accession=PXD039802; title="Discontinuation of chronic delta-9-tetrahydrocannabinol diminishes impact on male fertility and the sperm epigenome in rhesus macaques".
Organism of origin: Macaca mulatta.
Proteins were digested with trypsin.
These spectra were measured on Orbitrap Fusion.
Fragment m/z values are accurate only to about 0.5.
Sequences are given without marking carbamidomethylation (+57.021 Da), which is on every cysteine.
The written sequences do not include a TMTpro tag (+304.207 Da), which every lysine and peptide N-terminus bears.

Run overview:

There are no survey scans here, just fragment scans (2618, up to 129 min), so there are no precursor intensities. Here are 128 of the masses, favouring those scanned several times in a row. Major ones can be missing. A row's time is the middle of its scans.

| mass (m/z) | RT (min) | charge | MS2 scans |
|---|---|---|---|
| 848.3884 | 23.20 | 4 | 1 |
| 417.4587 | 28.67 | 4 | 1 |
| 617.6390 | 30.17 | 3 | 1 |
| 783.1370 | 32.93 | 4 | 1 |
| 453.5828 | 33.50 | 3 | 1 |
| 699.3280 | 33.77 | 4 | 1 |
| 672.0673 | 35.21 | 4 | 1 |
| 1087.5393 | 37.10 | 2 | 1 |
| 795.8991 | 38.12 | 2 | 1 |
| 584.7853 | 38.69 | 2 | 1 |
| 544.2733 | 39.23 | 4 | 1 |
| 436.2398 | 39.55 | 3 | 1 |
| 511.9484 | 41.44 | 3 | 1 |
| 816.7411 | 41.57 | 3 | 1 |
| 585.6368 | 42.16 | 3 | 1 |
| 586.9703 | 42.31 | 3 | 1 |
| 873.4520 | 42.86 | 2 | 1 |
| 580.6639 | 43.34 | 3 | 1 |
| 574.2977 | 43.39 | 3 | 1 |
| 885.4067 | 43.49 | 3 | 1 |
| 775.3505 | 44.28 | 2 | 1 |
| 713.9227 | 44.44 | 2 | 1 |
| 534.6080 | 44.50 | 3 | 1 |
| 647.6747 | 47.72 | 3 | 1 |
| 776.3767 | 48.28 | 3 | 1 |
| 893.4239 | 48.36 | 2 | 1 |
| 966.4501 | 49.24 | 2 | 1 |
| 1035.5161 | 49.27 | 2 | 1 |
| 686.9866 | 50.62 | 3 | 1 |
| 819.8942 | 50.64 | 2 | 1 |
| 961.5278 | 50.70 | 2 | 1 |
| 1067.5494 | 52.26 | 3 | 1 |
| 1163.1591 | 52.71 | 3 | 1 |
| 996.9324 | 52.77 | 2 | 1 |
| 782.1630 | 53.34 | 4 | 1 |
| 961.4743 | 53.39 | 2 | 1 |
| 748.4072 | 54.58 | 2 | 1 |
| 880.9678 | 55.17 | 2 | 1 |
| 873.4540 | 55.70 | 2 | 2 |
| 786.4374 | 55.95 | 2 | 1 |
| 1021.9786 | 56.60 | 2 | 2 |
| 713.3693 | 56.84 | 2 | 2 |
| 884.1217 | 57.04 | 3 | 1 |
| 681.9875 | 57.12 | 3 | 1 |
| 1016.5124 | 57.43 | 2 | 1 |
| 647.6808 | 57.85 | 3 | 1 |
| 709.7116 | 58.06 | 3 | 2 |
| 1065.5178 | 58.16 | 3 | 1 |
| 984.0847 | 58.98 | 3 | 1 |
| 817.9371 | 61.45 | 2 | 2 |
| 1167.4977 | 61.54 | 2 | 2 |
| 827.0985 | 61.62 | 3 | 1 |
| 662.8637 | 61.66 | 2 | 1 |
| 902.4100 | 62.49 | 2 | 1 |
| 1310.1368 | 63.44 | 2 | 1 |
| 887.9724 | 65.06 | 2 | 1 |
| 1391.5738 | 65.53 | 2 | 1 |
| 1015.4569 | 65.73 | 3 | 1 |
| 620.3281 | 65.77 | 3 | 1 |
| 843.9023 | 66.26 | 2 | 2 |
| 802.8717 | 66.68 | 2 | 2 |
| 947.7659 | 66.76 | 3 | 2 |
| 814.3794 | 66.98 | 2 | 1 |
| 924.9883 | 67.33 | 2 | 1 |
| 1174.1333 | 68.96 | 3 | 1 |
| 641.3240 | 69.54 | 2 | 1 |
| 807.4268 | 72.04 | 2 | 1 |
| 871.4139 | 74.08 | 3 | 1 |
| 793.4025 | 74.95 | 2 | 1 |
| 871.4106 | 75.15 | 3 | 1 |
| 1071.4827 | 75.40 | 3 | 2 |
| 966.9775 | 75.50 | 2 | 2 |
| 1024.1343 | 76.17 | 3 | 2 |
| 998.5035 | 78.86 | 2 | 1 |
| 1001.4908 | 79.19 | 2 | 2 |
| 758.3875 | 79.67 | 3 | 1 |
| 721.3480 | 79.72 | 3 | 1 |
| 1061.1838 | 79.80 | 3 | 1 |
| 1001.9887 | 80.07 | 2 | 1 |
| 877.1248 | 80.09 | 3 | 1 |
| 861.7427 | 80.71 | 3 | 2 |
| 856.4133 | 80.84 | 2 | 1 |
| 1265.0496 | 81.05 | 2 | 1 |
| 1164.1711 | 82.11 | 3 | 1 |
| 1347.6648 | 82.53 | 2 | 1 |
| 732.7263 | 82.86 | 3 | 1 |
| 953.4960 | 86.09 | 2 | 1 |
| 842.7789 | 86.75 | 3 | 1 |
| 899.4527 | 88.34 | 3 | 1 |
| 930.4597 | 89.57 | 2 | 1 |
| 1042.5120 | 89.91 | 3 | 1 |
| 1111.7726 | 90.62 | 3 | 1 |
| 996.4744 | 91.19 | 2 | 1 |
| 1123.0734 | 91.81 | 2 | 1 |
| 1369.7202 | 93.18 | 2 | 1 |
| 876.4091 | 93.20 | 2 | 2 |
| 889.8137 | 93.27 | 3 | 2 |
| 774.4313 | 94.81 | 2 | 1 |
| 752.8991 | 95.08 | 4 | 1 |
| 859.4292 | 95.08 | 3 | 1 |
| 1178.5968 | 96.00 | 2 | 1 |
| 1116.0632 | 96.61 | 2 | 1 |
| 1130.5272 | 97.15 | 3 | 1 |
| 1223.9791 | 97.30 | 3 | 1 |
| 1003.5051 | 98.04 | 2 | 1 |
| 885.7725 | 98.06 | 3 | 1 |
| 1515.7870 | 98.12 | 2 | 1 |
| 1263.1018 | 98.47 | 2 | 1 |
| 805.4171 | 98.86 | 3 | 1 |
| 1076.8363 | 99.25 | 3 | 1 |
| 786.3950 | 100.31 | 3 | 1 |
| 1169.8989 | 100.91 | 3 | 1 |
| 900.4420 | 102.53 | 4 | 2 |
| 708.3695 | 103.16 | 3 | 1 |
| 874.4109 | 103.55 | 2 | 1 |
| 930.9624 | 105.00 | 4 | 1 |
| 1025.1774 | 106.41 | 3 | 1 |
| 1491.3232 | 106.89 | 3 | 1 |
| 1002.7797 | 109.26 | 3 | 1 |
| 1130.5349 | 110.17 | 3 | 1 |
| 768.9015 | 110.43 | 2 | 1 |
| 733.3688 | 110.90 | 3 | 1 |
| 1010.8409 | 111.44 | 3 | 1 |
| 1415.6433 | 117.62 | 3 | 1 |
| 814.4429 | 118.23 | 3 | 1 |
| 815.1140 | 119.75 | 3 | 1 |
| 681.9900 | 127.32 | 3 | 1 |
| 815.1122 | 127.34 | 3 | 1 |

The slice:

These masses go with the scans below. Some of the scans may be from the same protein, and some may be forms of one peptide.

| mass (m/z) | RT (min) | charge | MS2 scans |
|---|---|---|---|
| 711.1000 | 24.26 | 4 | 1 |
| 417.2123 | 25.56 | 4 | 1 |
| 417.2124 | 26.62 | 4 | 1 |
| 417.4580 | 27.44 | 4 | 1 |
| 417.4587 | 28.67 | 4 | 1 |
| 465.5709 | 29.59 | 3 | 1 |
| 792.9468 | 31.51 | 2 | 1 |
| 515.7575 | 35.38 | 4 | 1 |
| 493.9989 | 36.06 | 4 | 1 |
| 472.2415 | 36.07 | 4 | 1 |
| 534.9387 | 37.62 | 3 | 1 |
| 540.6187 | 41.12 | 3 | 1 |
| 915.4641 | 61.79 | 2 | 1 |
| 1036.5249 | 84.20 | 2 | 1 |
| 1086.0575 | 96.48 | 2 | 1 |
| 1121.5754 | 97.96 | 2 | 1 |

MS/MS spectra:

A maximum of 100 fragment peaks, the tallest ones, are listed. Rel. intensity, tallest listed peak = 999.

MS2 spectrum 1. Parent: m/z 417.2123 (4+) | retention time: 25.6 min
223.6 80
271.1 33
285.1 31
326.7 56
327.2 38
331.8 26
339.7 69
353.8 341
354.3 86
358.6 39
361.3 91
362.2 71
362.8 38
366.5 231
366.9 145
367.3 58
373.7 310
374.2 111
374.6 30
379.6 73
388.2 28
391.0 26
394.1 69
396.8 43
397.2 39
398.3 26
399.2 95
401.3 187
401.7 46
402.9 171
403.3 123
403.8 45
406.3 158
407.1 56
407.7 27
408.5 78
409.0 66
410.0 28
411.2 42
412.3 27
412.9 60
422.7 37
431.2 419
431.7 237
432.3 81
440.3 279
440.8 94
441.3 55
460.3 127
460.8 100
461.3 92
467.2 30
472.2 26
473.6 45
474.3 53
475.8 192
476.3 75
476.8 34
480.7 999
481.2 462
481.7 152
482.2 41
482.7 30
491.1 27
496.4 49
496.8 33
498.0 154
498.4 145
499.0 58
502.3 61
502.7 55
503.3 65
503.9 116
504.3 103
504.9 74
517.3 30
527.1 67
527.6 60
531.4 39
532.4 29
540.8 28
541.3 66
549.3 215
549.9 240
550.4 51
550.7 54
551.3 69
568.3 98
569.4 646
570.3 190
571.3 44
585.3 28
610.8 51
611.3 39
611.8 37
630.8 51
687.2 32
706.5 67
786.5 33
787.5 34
Proposed sequence: TYHVDANDRDR 99%
Source protein: Semenogelin II (A0A5F8AN13)
What each peak is:
353.8,b3^2
373.7,y6^2
403.3,b4^2
406.3,b1
407.1,b1 13C
431.2,y7^2
460.8,b5^2
480.7,y8^2
549.3,y9^2
569.4,b2
570.3,b2 13C
706.5,b3

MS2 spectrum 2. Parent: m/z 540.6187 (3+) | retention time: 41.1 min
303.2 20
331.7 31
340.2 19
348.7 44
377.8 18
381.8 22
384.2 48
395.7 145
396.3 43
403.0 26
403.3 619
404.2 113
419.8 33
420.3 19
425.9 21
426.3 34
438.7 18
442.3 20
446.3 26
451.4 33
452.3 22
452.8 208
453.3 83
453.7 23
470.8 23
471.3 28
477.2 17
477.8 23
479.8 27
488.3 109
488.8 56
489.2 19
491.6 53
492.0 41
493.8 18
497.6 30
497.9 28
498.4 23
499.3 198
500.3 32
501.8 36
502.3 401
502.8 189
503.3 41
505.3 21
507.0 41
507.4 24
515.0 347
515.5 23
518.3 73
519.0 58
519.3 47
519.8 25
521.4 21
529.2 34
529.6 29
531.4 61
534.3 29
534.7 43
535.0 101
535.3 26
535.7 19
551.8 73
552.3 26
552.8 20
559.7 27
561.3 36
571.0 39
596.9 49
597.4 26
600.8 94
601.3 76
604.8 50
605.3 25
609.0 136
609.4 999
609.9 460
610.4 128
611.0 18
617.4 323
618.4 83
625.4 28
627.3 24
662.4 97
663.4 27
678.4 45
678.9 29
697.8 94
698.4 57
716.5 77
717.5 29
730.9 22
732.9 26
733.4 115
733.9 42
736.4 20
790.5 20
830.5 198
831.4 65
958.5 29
Proposed sequence: GHYQNVVDVRE 99%
Source protein: Semenogelin II (A0A5F8AN13)
What each peak is:
395.7,b4^2
403.3,y3
404.2,y3 13C
452.8,b5^2
499.3,b2
502.3,b6^2
518.3,y4
535.0,parent-18^3
609.4,b8^2
617.4,y5
618.4,y5 13C
662.4,b3
663.4,b3 13C
716.5,y6
717.5,y6 13C
790.5,b4
830.5,y7
831.4,y7 13C
958.5,y8

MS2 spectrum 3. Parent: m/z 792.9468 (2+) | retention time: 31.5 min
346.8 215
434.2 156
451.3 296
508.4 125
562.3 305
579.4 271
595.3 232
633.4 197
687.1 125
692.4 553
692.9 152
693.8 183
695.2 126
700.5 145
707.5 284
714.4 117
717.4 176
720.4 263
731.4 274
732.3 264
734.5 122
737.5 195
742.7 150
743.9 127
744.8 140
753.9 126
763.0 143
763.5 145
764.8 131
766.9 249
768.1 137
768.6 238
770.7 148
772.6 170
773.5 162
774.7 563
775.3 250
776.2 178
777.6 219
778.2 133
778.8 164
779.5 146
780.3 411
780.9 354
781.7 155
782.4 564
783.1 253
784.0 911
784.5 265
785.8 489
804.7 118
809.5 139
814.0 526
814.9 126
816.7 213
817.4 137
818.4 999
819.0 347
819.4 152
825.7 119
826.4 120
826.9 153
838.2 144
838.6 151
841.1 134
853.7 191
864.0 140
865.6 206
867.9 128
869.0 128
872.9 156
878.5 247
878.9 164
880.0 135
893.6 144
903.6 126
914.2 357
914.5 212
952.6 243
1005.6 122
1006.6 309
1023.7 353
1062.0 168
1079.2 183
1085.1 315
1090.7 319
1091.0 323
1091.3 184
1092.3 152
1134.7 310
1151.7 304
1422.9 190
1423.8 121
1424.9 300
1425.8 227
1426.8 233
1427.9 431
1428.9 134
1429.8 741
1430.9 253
Proposed sequence: EQASASGAQK 99%
Source protein: Semenogelin II (A0A5F8AN13)
What each peak is:
434.2,b1
451.3,y1
562.3,b2
579.4,y2
633.4,b3
692.4,a4
707.5,y4
720.4,b4
784.0,parent-18^2
865.6,y6
878.5,b6
952.6,y7
1005.6,y8-18
1006.6,b8
1023.7,y8
1134.7,b9
1151.7,y9

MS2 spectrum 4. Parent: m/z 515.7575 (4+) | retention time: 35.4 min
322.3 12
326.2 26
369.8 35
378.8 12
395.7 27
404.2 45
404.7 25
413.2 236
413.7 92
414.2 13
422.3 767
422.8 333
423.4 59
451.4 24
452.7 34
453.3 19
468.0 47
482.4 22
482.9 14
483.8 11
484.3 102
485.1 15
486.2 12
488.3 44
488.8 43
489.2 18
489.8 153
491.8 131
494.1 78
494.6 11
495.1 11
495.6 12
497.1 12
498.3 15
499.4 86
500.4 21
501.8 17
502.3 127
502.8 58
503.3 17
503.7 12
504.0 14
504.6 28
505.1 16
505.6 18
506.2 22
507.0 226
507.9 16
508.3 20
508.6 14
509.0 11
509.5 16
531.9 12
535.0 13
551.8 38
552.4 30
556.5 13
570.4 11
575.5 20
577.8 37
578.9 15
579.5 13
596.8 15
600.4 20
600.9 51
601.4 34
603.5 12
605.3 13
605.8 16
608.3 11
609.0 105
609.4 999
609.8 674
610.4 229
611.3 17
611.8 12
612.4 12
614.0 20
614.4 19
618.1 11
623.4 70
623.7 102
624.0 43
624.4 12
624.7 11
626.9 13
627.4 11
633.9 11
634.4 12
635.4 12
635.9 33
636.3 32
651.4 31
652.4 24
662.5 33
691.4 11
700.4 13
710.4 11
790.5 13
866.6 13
Compared with scan 2, this peptide measures about 440.17 Da heavier. Shared peaks include that scan's b2, b6^2 and b8^2.
Proposed sequence: GHYQNVVDVREEHSS 99%
Source protein: Semenogelin II (A0A5F8AN13)
What each peak is:
413.2,y7-18^2
422.3,y7^2
491.8,b10^3
499.4,b2
500.4,b2 13C
502.3,b6^2
551.8,b7^2
609.4,b8^2
623.7,b13^3
635.9,y11^2

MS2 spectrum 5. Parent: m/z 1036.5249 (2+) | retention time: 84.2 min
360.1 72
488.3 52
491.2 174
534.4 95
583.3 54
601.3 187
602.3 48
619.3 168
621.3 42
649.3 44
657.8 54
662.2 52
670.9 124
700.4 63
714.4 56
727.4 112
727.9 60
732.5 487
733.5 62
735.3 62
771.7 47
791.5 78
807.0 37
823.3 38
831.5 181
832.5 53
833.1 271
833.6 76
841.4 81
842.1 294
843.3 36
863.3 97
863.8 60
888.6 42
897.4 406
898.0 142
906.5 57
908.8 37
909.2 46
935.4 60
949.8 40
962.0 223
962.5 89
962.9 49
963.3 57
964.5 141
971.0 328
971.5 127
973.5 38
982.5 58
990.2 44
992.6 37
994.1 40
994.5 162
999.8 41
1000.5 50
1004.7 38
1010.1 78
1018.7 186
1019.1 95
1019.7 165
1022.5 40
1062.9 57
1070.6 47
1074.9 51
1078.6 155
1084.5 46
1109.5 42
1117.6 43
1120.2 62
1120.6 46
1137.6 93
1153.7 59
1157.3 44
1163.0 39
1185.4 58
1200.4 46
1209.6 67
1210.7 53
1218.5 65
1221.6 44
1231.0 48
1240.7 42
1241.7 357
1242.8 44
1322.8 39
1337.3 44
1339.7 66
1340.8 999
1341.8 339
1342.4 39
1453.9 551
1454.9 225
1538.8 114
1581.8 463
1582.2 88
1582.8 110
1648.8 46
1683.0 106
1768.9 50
Proposed sequence: TQGGSQTNYVLQTEEL 99%
Source protein: Semenogelin II (A0A5F8AN13)
What each peak is:
491.2,y4
534.4,b2
601.3,y5-18
619.3,y5
714.4,y6-18
732.5,y6
733.5,y6 13C
735.3,b5
831.5,y7
832.5,y7 13C
863.3,b6
964.5,b7
994.5,y8
1078.6,b8
1209.6,y10
1210.7,y10 13C
1241.7,b9
1242.8,b9 13C
1340.8,b10
1341.8,b10 13C
1453.9,b11
1454.9,b11 13C
1538.8,y14
1581.8,b12
1648.8,y15-18
1683.0,b13

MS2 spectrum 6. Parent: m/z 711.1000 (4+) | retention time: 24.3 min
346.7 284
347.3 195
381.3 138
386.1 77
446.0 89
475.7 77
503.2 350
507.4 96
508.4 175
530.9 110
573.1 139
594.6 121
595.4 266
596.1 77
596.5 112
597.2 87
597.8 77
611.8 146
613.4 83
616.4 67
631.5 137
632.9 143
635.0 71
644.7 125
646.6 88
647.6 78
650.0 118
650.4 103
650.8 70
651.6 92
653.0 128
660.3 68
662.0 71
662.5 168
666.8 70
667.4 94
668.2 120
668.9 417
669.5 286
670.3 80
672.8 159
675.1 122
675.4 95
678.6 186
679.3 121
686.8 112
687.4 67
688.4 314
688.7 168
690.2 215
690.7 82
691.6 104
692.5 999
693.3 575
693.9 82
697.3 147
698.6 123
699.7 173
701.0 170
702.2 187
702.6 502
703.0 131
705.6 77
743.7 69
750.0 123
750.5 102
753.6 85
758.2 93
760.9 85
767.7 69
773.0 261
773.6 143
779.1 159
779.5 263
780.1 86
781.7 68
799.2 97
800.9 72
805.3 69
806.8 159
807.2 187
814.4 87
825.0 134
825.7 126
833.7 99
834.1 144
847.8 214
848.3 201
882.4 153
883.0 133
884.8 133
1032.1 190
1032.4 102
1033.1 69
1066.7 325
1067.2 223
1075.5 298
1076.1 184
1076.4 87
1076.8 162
Proposed sequence: GGQDHHGTQNPSQDQGNSPSGK 99%
Source protein: Semenogelin II (A0A5F8AN13)
What each peak is:
475.7,y7^2
508.4,y2
595.4,y3
662.5,b4
668.9,b10^2
688.4,b17^3
692.5,y4
693.3,y4 13C
753.6,y12^2
760.9,b12^2
779.5,y5
825.0,b13^2
1032.1,b17^2
1066.7,b18-18^2
1075.5,b18^2

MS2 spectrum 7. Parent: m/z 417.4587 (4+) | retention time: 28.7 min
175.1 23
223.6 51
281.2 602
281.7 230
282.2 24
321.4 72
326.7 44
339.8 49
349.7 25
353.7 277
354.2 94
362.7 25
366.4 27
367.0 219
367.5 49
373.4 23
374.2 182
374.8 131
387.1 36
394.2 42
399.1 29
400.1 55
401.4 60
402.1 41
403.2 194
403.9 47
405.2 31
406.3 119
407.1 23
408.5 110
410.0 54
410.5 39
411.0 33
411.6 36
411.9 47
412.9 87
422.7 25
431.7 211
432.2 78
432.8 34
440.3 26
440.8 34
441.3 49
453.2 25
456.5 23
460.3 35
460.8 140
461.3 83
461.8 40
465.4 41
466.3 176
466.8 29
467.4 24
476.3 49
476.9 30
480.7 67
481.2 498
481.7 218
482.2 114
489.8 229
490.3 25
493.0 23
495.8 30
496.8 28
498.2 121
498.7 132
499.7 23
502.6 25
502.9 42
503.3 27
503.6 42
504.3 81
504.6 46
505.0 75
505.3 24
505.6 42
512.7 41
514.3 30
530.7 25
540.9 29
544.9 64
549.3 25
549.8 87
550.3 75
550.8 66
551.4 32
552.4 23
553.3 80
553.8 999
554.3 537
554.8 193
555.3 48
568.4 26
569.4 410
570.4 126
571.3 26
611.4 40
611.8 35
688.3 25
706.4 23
Against scan 1, this peptide measures about 0.99 Da heavier. The peaks in common include scan 1's b3, b3^2, b4^2, b5^2, y6^2, y7^2, y8^2 and y9^2.
Proposed sequence: TYHVDAN(+0.98)DRDR 98%
Source protein: Semenogelin II (A0A5F8AN13)
What each peak is:
175.1,y1
281.2,y4^2
353.7,b3^2
367.0,y9^3
374.2,y6^2
403.2,b4^2
406.3,b1
431.7,y7^2
460.8,b5^2
481.2,y8^2
549.8,y9^2
553.8,b7^2
569.4,b2
570.4,b2 13C
706.4,b3

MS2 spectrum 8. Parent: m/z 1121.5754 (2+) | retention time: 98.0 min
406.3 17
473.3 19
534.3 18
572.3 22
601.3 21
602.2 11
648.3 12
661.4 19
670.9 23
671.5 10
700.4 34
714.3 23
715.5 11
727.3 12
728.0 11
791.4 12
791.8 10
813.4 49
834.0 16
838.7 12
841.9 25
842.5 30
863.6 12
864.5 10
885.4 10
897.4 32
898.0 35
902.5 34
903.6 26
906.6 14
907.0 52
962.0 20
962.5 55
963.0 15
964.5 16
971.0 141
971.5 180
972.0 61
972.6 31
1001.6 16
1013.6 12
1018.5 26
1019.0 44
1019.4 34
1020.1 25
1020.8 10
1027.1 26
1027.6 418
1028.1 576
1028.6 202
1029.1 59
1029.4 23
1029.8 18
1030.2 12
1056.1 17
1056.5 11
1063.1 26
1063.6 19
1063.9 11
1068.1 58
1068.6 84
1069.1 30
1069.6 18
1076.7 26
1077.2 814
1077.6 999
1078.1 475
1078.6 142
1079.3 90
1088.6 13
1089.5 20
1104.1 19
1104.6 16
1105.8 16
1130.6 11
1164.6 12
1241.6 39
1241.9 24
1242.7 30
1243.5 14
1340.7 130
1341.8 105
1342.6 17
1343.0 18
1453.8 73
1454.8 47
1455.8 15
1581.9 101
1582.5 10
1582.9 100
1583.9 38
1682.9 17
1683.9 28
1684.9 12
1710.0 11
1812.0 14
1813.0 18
Compared with scan 5, this peptide measures about 170.10 Da heavier. The peaks in common include that scan's b8, b9, b10, b11 and b12. Moved by the same mass: that scan's y6 to 902.5 (y8 here).
Proposed sequence: TQGGSQTNYVLQTEELVA 90%
Source protein: Semenogelin II (A0A5F8AN13)
What each peak is:
902.5,y8
1078.6,b8
1241.6,b9
1340.7,b10
1341.8,b10 13C
1453.8,b11
1454.8,b11 13C
1581.9,b12

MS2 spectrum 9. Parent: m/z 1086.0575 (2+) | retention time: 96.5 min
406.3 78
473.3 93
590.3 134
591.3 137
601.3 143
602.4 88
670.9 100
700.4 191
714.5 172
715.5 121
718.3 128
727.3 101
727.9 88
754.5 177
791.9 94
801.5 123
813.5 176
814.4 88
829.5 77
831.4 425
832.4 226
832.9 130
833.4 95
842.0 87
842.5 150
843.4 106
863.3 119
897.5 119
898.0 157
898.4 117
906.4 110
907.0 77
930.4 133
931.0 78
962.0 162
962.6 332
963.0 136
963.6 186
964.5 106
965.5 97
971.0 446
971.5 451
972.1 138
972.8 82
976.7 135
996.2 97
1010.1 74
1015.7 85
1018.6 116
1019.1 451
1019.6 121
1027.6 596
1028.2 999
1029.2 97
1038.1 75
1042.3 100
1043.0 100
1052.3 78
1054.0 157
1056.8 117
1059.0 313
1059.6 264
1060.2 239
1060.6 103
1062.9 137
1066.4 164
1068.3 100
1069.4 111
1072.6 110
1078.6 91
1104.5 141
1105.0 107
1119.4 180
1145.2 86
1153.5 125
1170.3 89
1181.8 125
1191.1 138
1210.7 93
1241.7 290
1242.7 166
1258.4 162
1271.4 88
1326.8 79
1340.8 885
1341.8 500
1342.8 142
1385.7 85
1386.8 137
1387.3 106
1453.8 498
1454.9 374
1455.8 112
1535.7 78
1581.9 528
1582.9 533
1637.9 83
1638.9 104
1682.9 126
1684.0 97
Compared with scan 8, the neutral mass is about 71.04 Da lighter. Shared peaks include that scan's b8, b9, b10, b11 and b12. Moved by the same mass: that scan's y8 to 831.4 (y7 here).
Proposed sequence: TQGGSQTNYVLQTEELV 99%
Source protein: Semenogelin II (A0A5F8AN13)
What each peak is:
406.3,b1
590.3,y5
591.3,b3
700.4,y6-18
718.3,y6 or b5-17
813.5,y7-18
814.4,y7-18 13C
831.4,y7
832.4,y7 13C
930.4,y8
1078.6,b8
1241.7,b9
1242.7,b9 13C
1340.8,b10
1341.8,b10 13C
1453.8,b11
1454.9,b11 13C
1581.9,b12
1582.9,b12 13C
1637.9,y15
1638.9,y15 13C
1682.9,b13
1684.0,b13 13C

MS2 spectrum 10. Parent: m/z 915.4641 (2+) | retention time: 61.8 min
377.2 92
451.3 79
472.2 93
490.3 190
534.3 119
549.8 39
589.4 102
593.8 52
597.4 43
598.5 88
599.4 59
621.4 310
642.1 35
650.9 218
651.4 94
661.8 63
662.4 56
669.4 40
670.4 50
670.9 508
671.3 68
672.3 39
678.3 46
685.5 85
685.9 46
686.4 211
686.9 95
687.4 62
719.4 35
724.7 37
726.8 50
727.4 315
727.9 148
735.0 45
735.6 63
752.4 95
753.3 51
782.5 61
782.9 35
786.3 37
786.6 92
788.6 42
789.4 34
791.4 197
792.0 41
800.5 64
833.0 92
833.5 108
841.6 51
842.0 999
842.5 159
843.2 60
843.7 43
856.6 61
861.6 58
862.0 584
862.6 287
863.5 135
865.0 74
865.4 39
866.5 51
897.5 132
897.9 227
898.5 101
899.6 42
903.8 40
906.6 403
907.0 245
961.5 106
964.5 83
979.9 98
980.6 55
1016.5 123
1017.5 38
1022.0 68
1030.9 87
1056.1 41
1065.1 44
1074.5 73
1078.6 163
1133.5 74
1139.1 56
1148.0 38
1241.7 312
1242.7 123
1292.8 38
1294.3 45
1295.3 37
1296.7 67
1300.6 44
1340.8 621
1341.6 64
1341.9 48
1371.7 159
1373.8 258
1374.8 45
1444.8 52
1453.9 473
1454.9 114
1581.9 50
Relative to scan 5, this peptide measures about 242.12 Da lighter. Shared peaks include scan 5's b2, b7, b8, b9, b10, b11 and b12. Moved by the same mass: that scan's y5 to 377.2 (y3 here), y6 to 490.3 (y4 here), y7 to 589.4 (y5 here), y8 to 752.4 (y6 here), y14 to 1296.7 (y12 here).
Proposed sequence: TQGGSQTNYVLQTE 99%
Source protein: Semenogelin II (A0A5F8AN13)
What each peak is:
377.2,y3
490.3,y4
534.3,b2
589.4,y5
752.4,y6
753.3,y6 13C
866.5,y7
906.6,parent-18^2
964.5,b7
1078.6,b8
1241.7,b9
1242.7,b9 13C
1296.7,y12
1340.8,b10
1453.9,b11
1454.9,b11 13C
1581.9,b12

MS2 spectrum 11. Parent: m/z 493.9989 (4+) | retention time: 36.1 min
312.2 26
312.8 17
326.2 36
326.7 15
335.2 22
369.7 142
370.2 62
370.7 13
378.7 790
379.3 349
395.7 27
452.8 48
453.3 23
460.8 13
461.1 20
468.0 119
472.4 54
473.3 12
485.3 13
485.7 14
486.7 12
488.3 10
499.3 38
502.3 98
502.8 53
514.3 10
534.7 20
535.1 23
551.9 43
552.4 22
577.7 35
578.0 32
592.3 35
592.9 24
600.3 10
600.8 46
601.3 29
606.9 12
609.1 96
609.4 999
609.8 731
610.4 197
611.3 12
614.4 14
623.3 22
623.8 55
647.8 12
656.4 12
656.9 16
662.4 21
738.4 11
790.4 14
Relative to scan 4, the neutral mass is about 87.03 Da lighter. The peaks in common include scan 4's b2, b6^2, b7^2 and b8^2. Shifted by that mass, divided by the ion's charge: scan 4's y7^2 to 378.7 (y6^2 here), y11^2 to 592.3 (y10^2 here).
Proposed sequence: GHYQNVVDVREEHS 99%
Source protein: Semenogelin II (A0A5F8AN13)
What each peak is:
378.7,y6^2
499.3,b2
502.3,b6^2
551.9,b7^2
592.3,y10^2
609.4,b8^2
662.4,b3

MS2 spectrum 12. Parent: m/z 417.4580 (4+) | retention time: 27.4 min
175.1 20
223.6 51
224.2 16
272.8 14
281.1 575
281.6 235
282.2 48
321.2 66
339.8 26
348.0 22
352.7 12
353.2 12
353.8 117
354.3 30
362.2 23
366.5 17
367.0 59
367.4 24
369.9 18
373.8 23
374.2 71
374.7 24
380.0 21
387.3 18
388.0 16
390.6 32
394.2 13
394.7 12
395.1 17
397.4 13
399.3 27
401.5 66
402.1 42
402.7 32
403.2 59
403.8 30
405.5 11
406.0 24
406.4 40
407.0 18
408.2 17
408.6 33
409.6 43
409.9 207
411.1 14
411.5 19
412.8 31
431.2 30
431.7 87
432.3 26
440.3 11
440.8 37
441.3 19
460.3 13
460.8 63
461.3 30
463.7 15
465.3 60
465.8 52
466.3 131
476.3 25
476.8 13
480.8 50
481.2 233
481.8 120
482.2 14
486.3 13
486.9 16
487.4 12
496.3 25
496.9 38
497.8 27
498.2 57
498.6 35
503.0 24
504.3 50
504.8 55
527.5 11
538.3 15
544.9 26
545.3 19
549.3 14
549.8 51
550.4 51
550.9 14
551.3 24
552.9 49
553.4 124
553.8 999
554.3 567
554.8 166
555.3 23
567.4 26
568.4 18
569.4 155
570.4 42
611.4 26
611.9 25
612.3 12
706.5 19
Same precursor as scan 7. Recurring here: that scan's b1, b2, b3^2, b7^2, y4^2, y7^2 and y8^2.
Proposed sequence: TYHVDAN(+0.98)DRDR 98%
Source protein: Semenogelin II (A0A5F8AN13)
What each peak is:
281.1,y4^2
353.8,b3^2
406.4,b1
431.7,y7^2
481.2,y8^2
553.8,b7^2
569.4,b2
570.4,b2 13C

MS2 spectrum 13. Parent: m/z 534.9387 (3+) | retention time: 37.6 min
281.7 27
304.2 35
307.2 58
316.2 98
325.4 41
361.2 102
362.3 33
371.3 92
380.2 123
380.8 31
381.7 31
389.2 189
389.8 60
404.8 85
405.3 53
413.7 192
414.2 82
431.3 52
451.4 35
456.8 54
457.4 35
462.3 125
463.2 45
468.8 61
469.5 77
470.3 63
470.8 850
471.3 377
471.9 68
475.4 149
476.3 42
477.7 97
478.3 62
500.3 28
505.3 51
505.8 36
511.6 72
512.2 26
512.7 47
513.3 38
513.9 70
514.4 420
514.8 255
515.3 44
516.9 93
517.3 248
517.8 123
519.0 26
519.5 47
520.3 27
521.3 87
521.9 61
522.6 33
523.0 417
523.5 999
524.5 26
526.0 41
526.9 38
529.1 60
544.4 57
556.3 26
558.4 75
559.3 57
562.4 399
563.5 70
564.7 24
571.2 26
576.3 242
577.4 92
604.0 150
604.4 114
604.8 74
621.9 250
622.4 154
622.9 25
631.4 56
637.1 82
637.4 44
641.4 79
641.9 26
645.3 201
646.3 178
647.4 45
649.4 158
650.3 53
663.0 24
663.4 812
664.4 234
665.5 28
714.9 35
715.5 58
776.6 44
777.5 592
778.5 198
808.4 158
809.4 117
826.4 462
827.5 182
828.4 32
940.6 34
Proposed sequence: GISSQYSNTGER 99%
Source protein: Semenogelin II (A0A5F8AN13)
What each peak is:
304.2,y2
361.2,y3
404.8,y7-18^2
413.7,y7^2
457.4,b2-18
462.3,y4
463.2,y4 13C
470.8,b6^2
475.4,b2
476.3,b2 13C
477.7,y8^2
514.4,b7^2
521.3,y9^2
544.4,b3-18
562.4,b3
563.5,b3 13C
576.3,y5
577.4,y5 13C
631.4,b4-18
645.3,y6-18
649.4,b4
663.4,y6
664.4,y6 13C
777.5,b5
778.5,b5 13C
808.4,y7-18
826.4,y7
827.5,y7 13C
940.6,b6

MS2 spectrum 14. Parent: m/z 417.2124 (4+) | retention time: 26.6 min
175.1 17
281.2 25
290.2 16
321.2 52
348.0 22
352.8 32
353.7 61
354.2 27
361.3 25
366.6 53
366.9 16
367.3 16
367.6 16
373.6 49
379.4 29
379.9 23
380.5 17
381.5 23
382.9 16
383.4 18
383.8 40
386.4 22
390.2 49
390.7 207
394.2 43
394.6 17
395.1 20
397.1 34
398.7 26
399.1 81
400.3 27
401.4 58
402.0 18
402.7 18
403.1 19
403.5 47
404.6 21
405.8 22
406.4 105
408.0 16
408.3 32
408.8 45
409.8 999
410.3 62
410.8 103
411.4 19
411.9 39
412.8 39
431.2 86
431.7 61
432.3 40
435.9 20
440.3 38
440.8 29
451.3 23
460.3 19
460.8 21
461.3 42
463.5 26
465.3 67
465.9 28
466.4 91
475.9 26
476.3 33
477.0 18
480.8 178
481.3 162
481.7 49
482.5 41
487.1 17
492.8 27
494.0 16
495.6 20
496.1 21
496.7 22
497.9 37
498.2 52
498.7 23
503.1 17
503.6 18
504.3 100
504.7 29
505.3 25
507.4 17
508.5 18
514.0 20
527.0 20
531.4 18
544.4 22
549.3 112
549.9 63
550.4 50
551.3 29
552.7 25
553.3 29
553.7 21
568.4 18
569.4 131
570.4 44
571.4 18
The same precursor as scan 1. Shared peaks include scan 1's b1, b2, y7^2, y8^2 and y9^2.
Proposed sequence: TYHVDANDRDR 99%
Source protein: Semenogelin II (A0A5F8AN13)
What each peak is:
406.4,b1
431.2,y7^2
480.8,y8^2
549.3,y9^2
569.4,b2
570.4,b2 13C

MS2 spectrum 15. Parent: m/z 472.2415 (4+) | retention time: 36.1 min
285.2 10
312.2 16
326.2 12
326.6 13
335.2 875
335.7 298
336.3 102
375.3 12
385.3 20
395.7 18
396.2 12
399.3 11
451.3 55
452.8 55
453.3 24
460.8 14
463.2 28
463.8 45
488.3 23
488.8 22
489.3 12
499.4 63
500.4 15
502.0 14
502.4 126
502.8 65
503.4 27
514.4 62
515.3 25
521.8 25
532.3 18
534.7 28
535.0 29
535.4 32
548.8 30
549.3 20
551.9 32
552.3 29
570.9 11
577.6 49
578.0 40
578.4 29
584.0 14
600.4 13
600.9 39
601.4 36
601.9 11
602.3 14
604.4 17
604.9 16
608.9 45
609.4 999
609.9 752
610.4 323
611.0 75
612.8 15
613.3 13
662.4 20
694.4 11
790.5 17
Compared with scan 11, this peptide measures about 87.03 Da lighter. Shared peaks include that scan's b2, b3, b6^2, b7^2 and b8^2. Shifted by that mass, divided by the ion's charge: that scan's y6^2 to 335.2 (y5^2 here), y10^2 to 548.8 (y9^2 here).
Proposed sequence: GHYQNVVDVREEH 99%
Source protein: Semenogelin II (A0A5F8AN13)
What each peak is:
335.2,y5^2
499.4,b2
500.4,b2 13C
502.4,b6^2
548.8,y9^2
551.9,b7^2
609.4,b8^2
662.4,b3

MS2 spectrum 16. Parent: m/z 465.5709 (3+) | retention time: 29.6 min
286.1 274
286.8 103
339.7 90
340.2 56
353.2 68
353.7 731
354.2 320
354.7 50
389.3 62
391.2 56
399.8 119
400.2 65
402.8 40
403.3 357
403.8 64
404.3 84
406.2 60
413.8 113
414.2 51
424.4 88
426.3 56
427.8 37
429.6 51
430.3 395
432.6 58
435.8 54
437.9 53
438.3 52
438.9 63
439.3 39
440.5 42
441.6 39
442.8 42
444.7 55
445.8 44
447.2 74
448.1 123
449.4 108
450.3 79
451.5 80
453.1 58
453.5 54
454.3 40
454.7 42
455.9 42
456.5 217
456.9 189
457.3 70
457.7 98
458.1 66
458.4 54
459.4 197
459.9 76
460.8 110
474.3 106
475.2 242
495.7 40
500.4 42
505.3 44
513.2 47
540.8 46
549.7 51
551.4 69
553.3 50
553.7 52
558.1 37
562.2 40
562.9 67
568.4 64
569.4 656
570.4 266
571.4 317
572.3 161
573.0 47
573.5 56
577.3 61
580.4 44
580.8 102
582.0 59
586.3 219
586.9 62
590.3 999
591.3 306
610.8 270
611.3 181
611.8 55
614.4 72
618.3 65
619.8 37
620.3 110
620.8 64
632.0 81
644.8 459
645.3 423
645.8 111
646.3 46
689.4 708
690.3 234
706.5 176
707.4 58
Against scan 1, the neutral mass is about 271.13 Da lighter. Shared peaks include scan 1's b2, b3, b3^2, b4^2 and b5^2. Moved by the same mass, divided by the ion's charge: scan 1's y9^2 to 413.8 (y7^2 here).
Proposed sequence: TYHVDANDR 99%
Source protein: Semenogelin II (A0A5F8AN13)
What each peak is:
353.7,b3^2
403.3,b4^2
404.3,y3
413.8,y7^2
460.8,b5^2
475.2,y4
569.4,b2
570.4,b2 13C
590.3,y5
591.3,y5 13C
610.8,b8^2
689.4,y6
690.3,y6 13C
706.5,b3
707.4,b3 13C

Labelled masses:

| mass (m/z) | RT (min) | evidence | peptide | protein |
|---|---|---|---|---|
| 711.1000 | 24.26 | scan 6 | GGQDHHGTQNPSQDQGNSPSGK | Semenogelin II (A0A5F8AN13) |
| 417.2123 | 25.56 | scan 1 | TYHVDANDRDR | Semenogelin II (A0A5F8AN13) |
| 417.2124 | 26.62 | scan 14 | TYHVDANDRDR | Semenogelin II (A0A5F8AN13) |
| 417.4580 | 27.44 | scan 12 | TYHVDAN(+0.98)DRDR | Semenogelin II (A0A5F8AN13) |
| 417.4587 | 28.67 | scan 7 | TYHVDAN(+0.98)DRDR | Semenogelin II (A0A5F8AN13) |
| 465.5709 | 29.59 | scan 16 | TYHVDANDR | Semenogelin II (A0A5F8AN13) |
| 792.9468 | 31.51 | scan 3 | EQASASGAQK | Semenogelin II (A0A5F8AN13) |
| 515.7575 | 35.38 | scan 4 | GHYQNVVDVREEHSS | Semenogelin II (A0A5F8AN13) |
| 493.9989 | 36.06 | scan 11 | GHYQNVVDVREEHS | Semenogelin II (A0A5F8AN13) |
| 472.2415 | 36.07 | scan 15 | GHYQNVVDVREEH | Semenogelin II (A0A5F8AN13) |
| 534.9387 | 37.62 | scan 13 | GISSQYSNTGER | Semenogelin II (A0A5F8AN13) |
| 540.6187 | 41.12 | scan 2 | GHYQNVVDVRE | Semenogelin II (A0A5F8AN13) |
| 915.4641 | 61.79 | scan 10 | TQGGSQTNYVLQTE | Semenogelin II (A0A5F8AN13) |
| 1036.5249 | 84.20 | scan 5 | TQGGSQTNYVLQTEEL | Semenogelin II (A0A5F8AN13) |
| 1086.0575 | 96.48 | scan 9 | TQGGSQTNYVLQTEELV | Semenogelin II (A0A5F8AN13) |
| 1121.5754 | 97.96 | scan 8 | TQGGSQTNYVLQTEELVA | Semenogelin II (A0A5F8AN13) |

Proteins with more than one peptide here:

- Scans 1, 2, 3, 4, 5, 6, 7, 8, 9, 10, 11, 12, 13, 14, 15 and 16: 13 peptides of Semenogelin II (A0A5F8AN13). These scans cover residues 62-72, 126-159, 168-177, 180-197 and 212-226 of its 756 residues.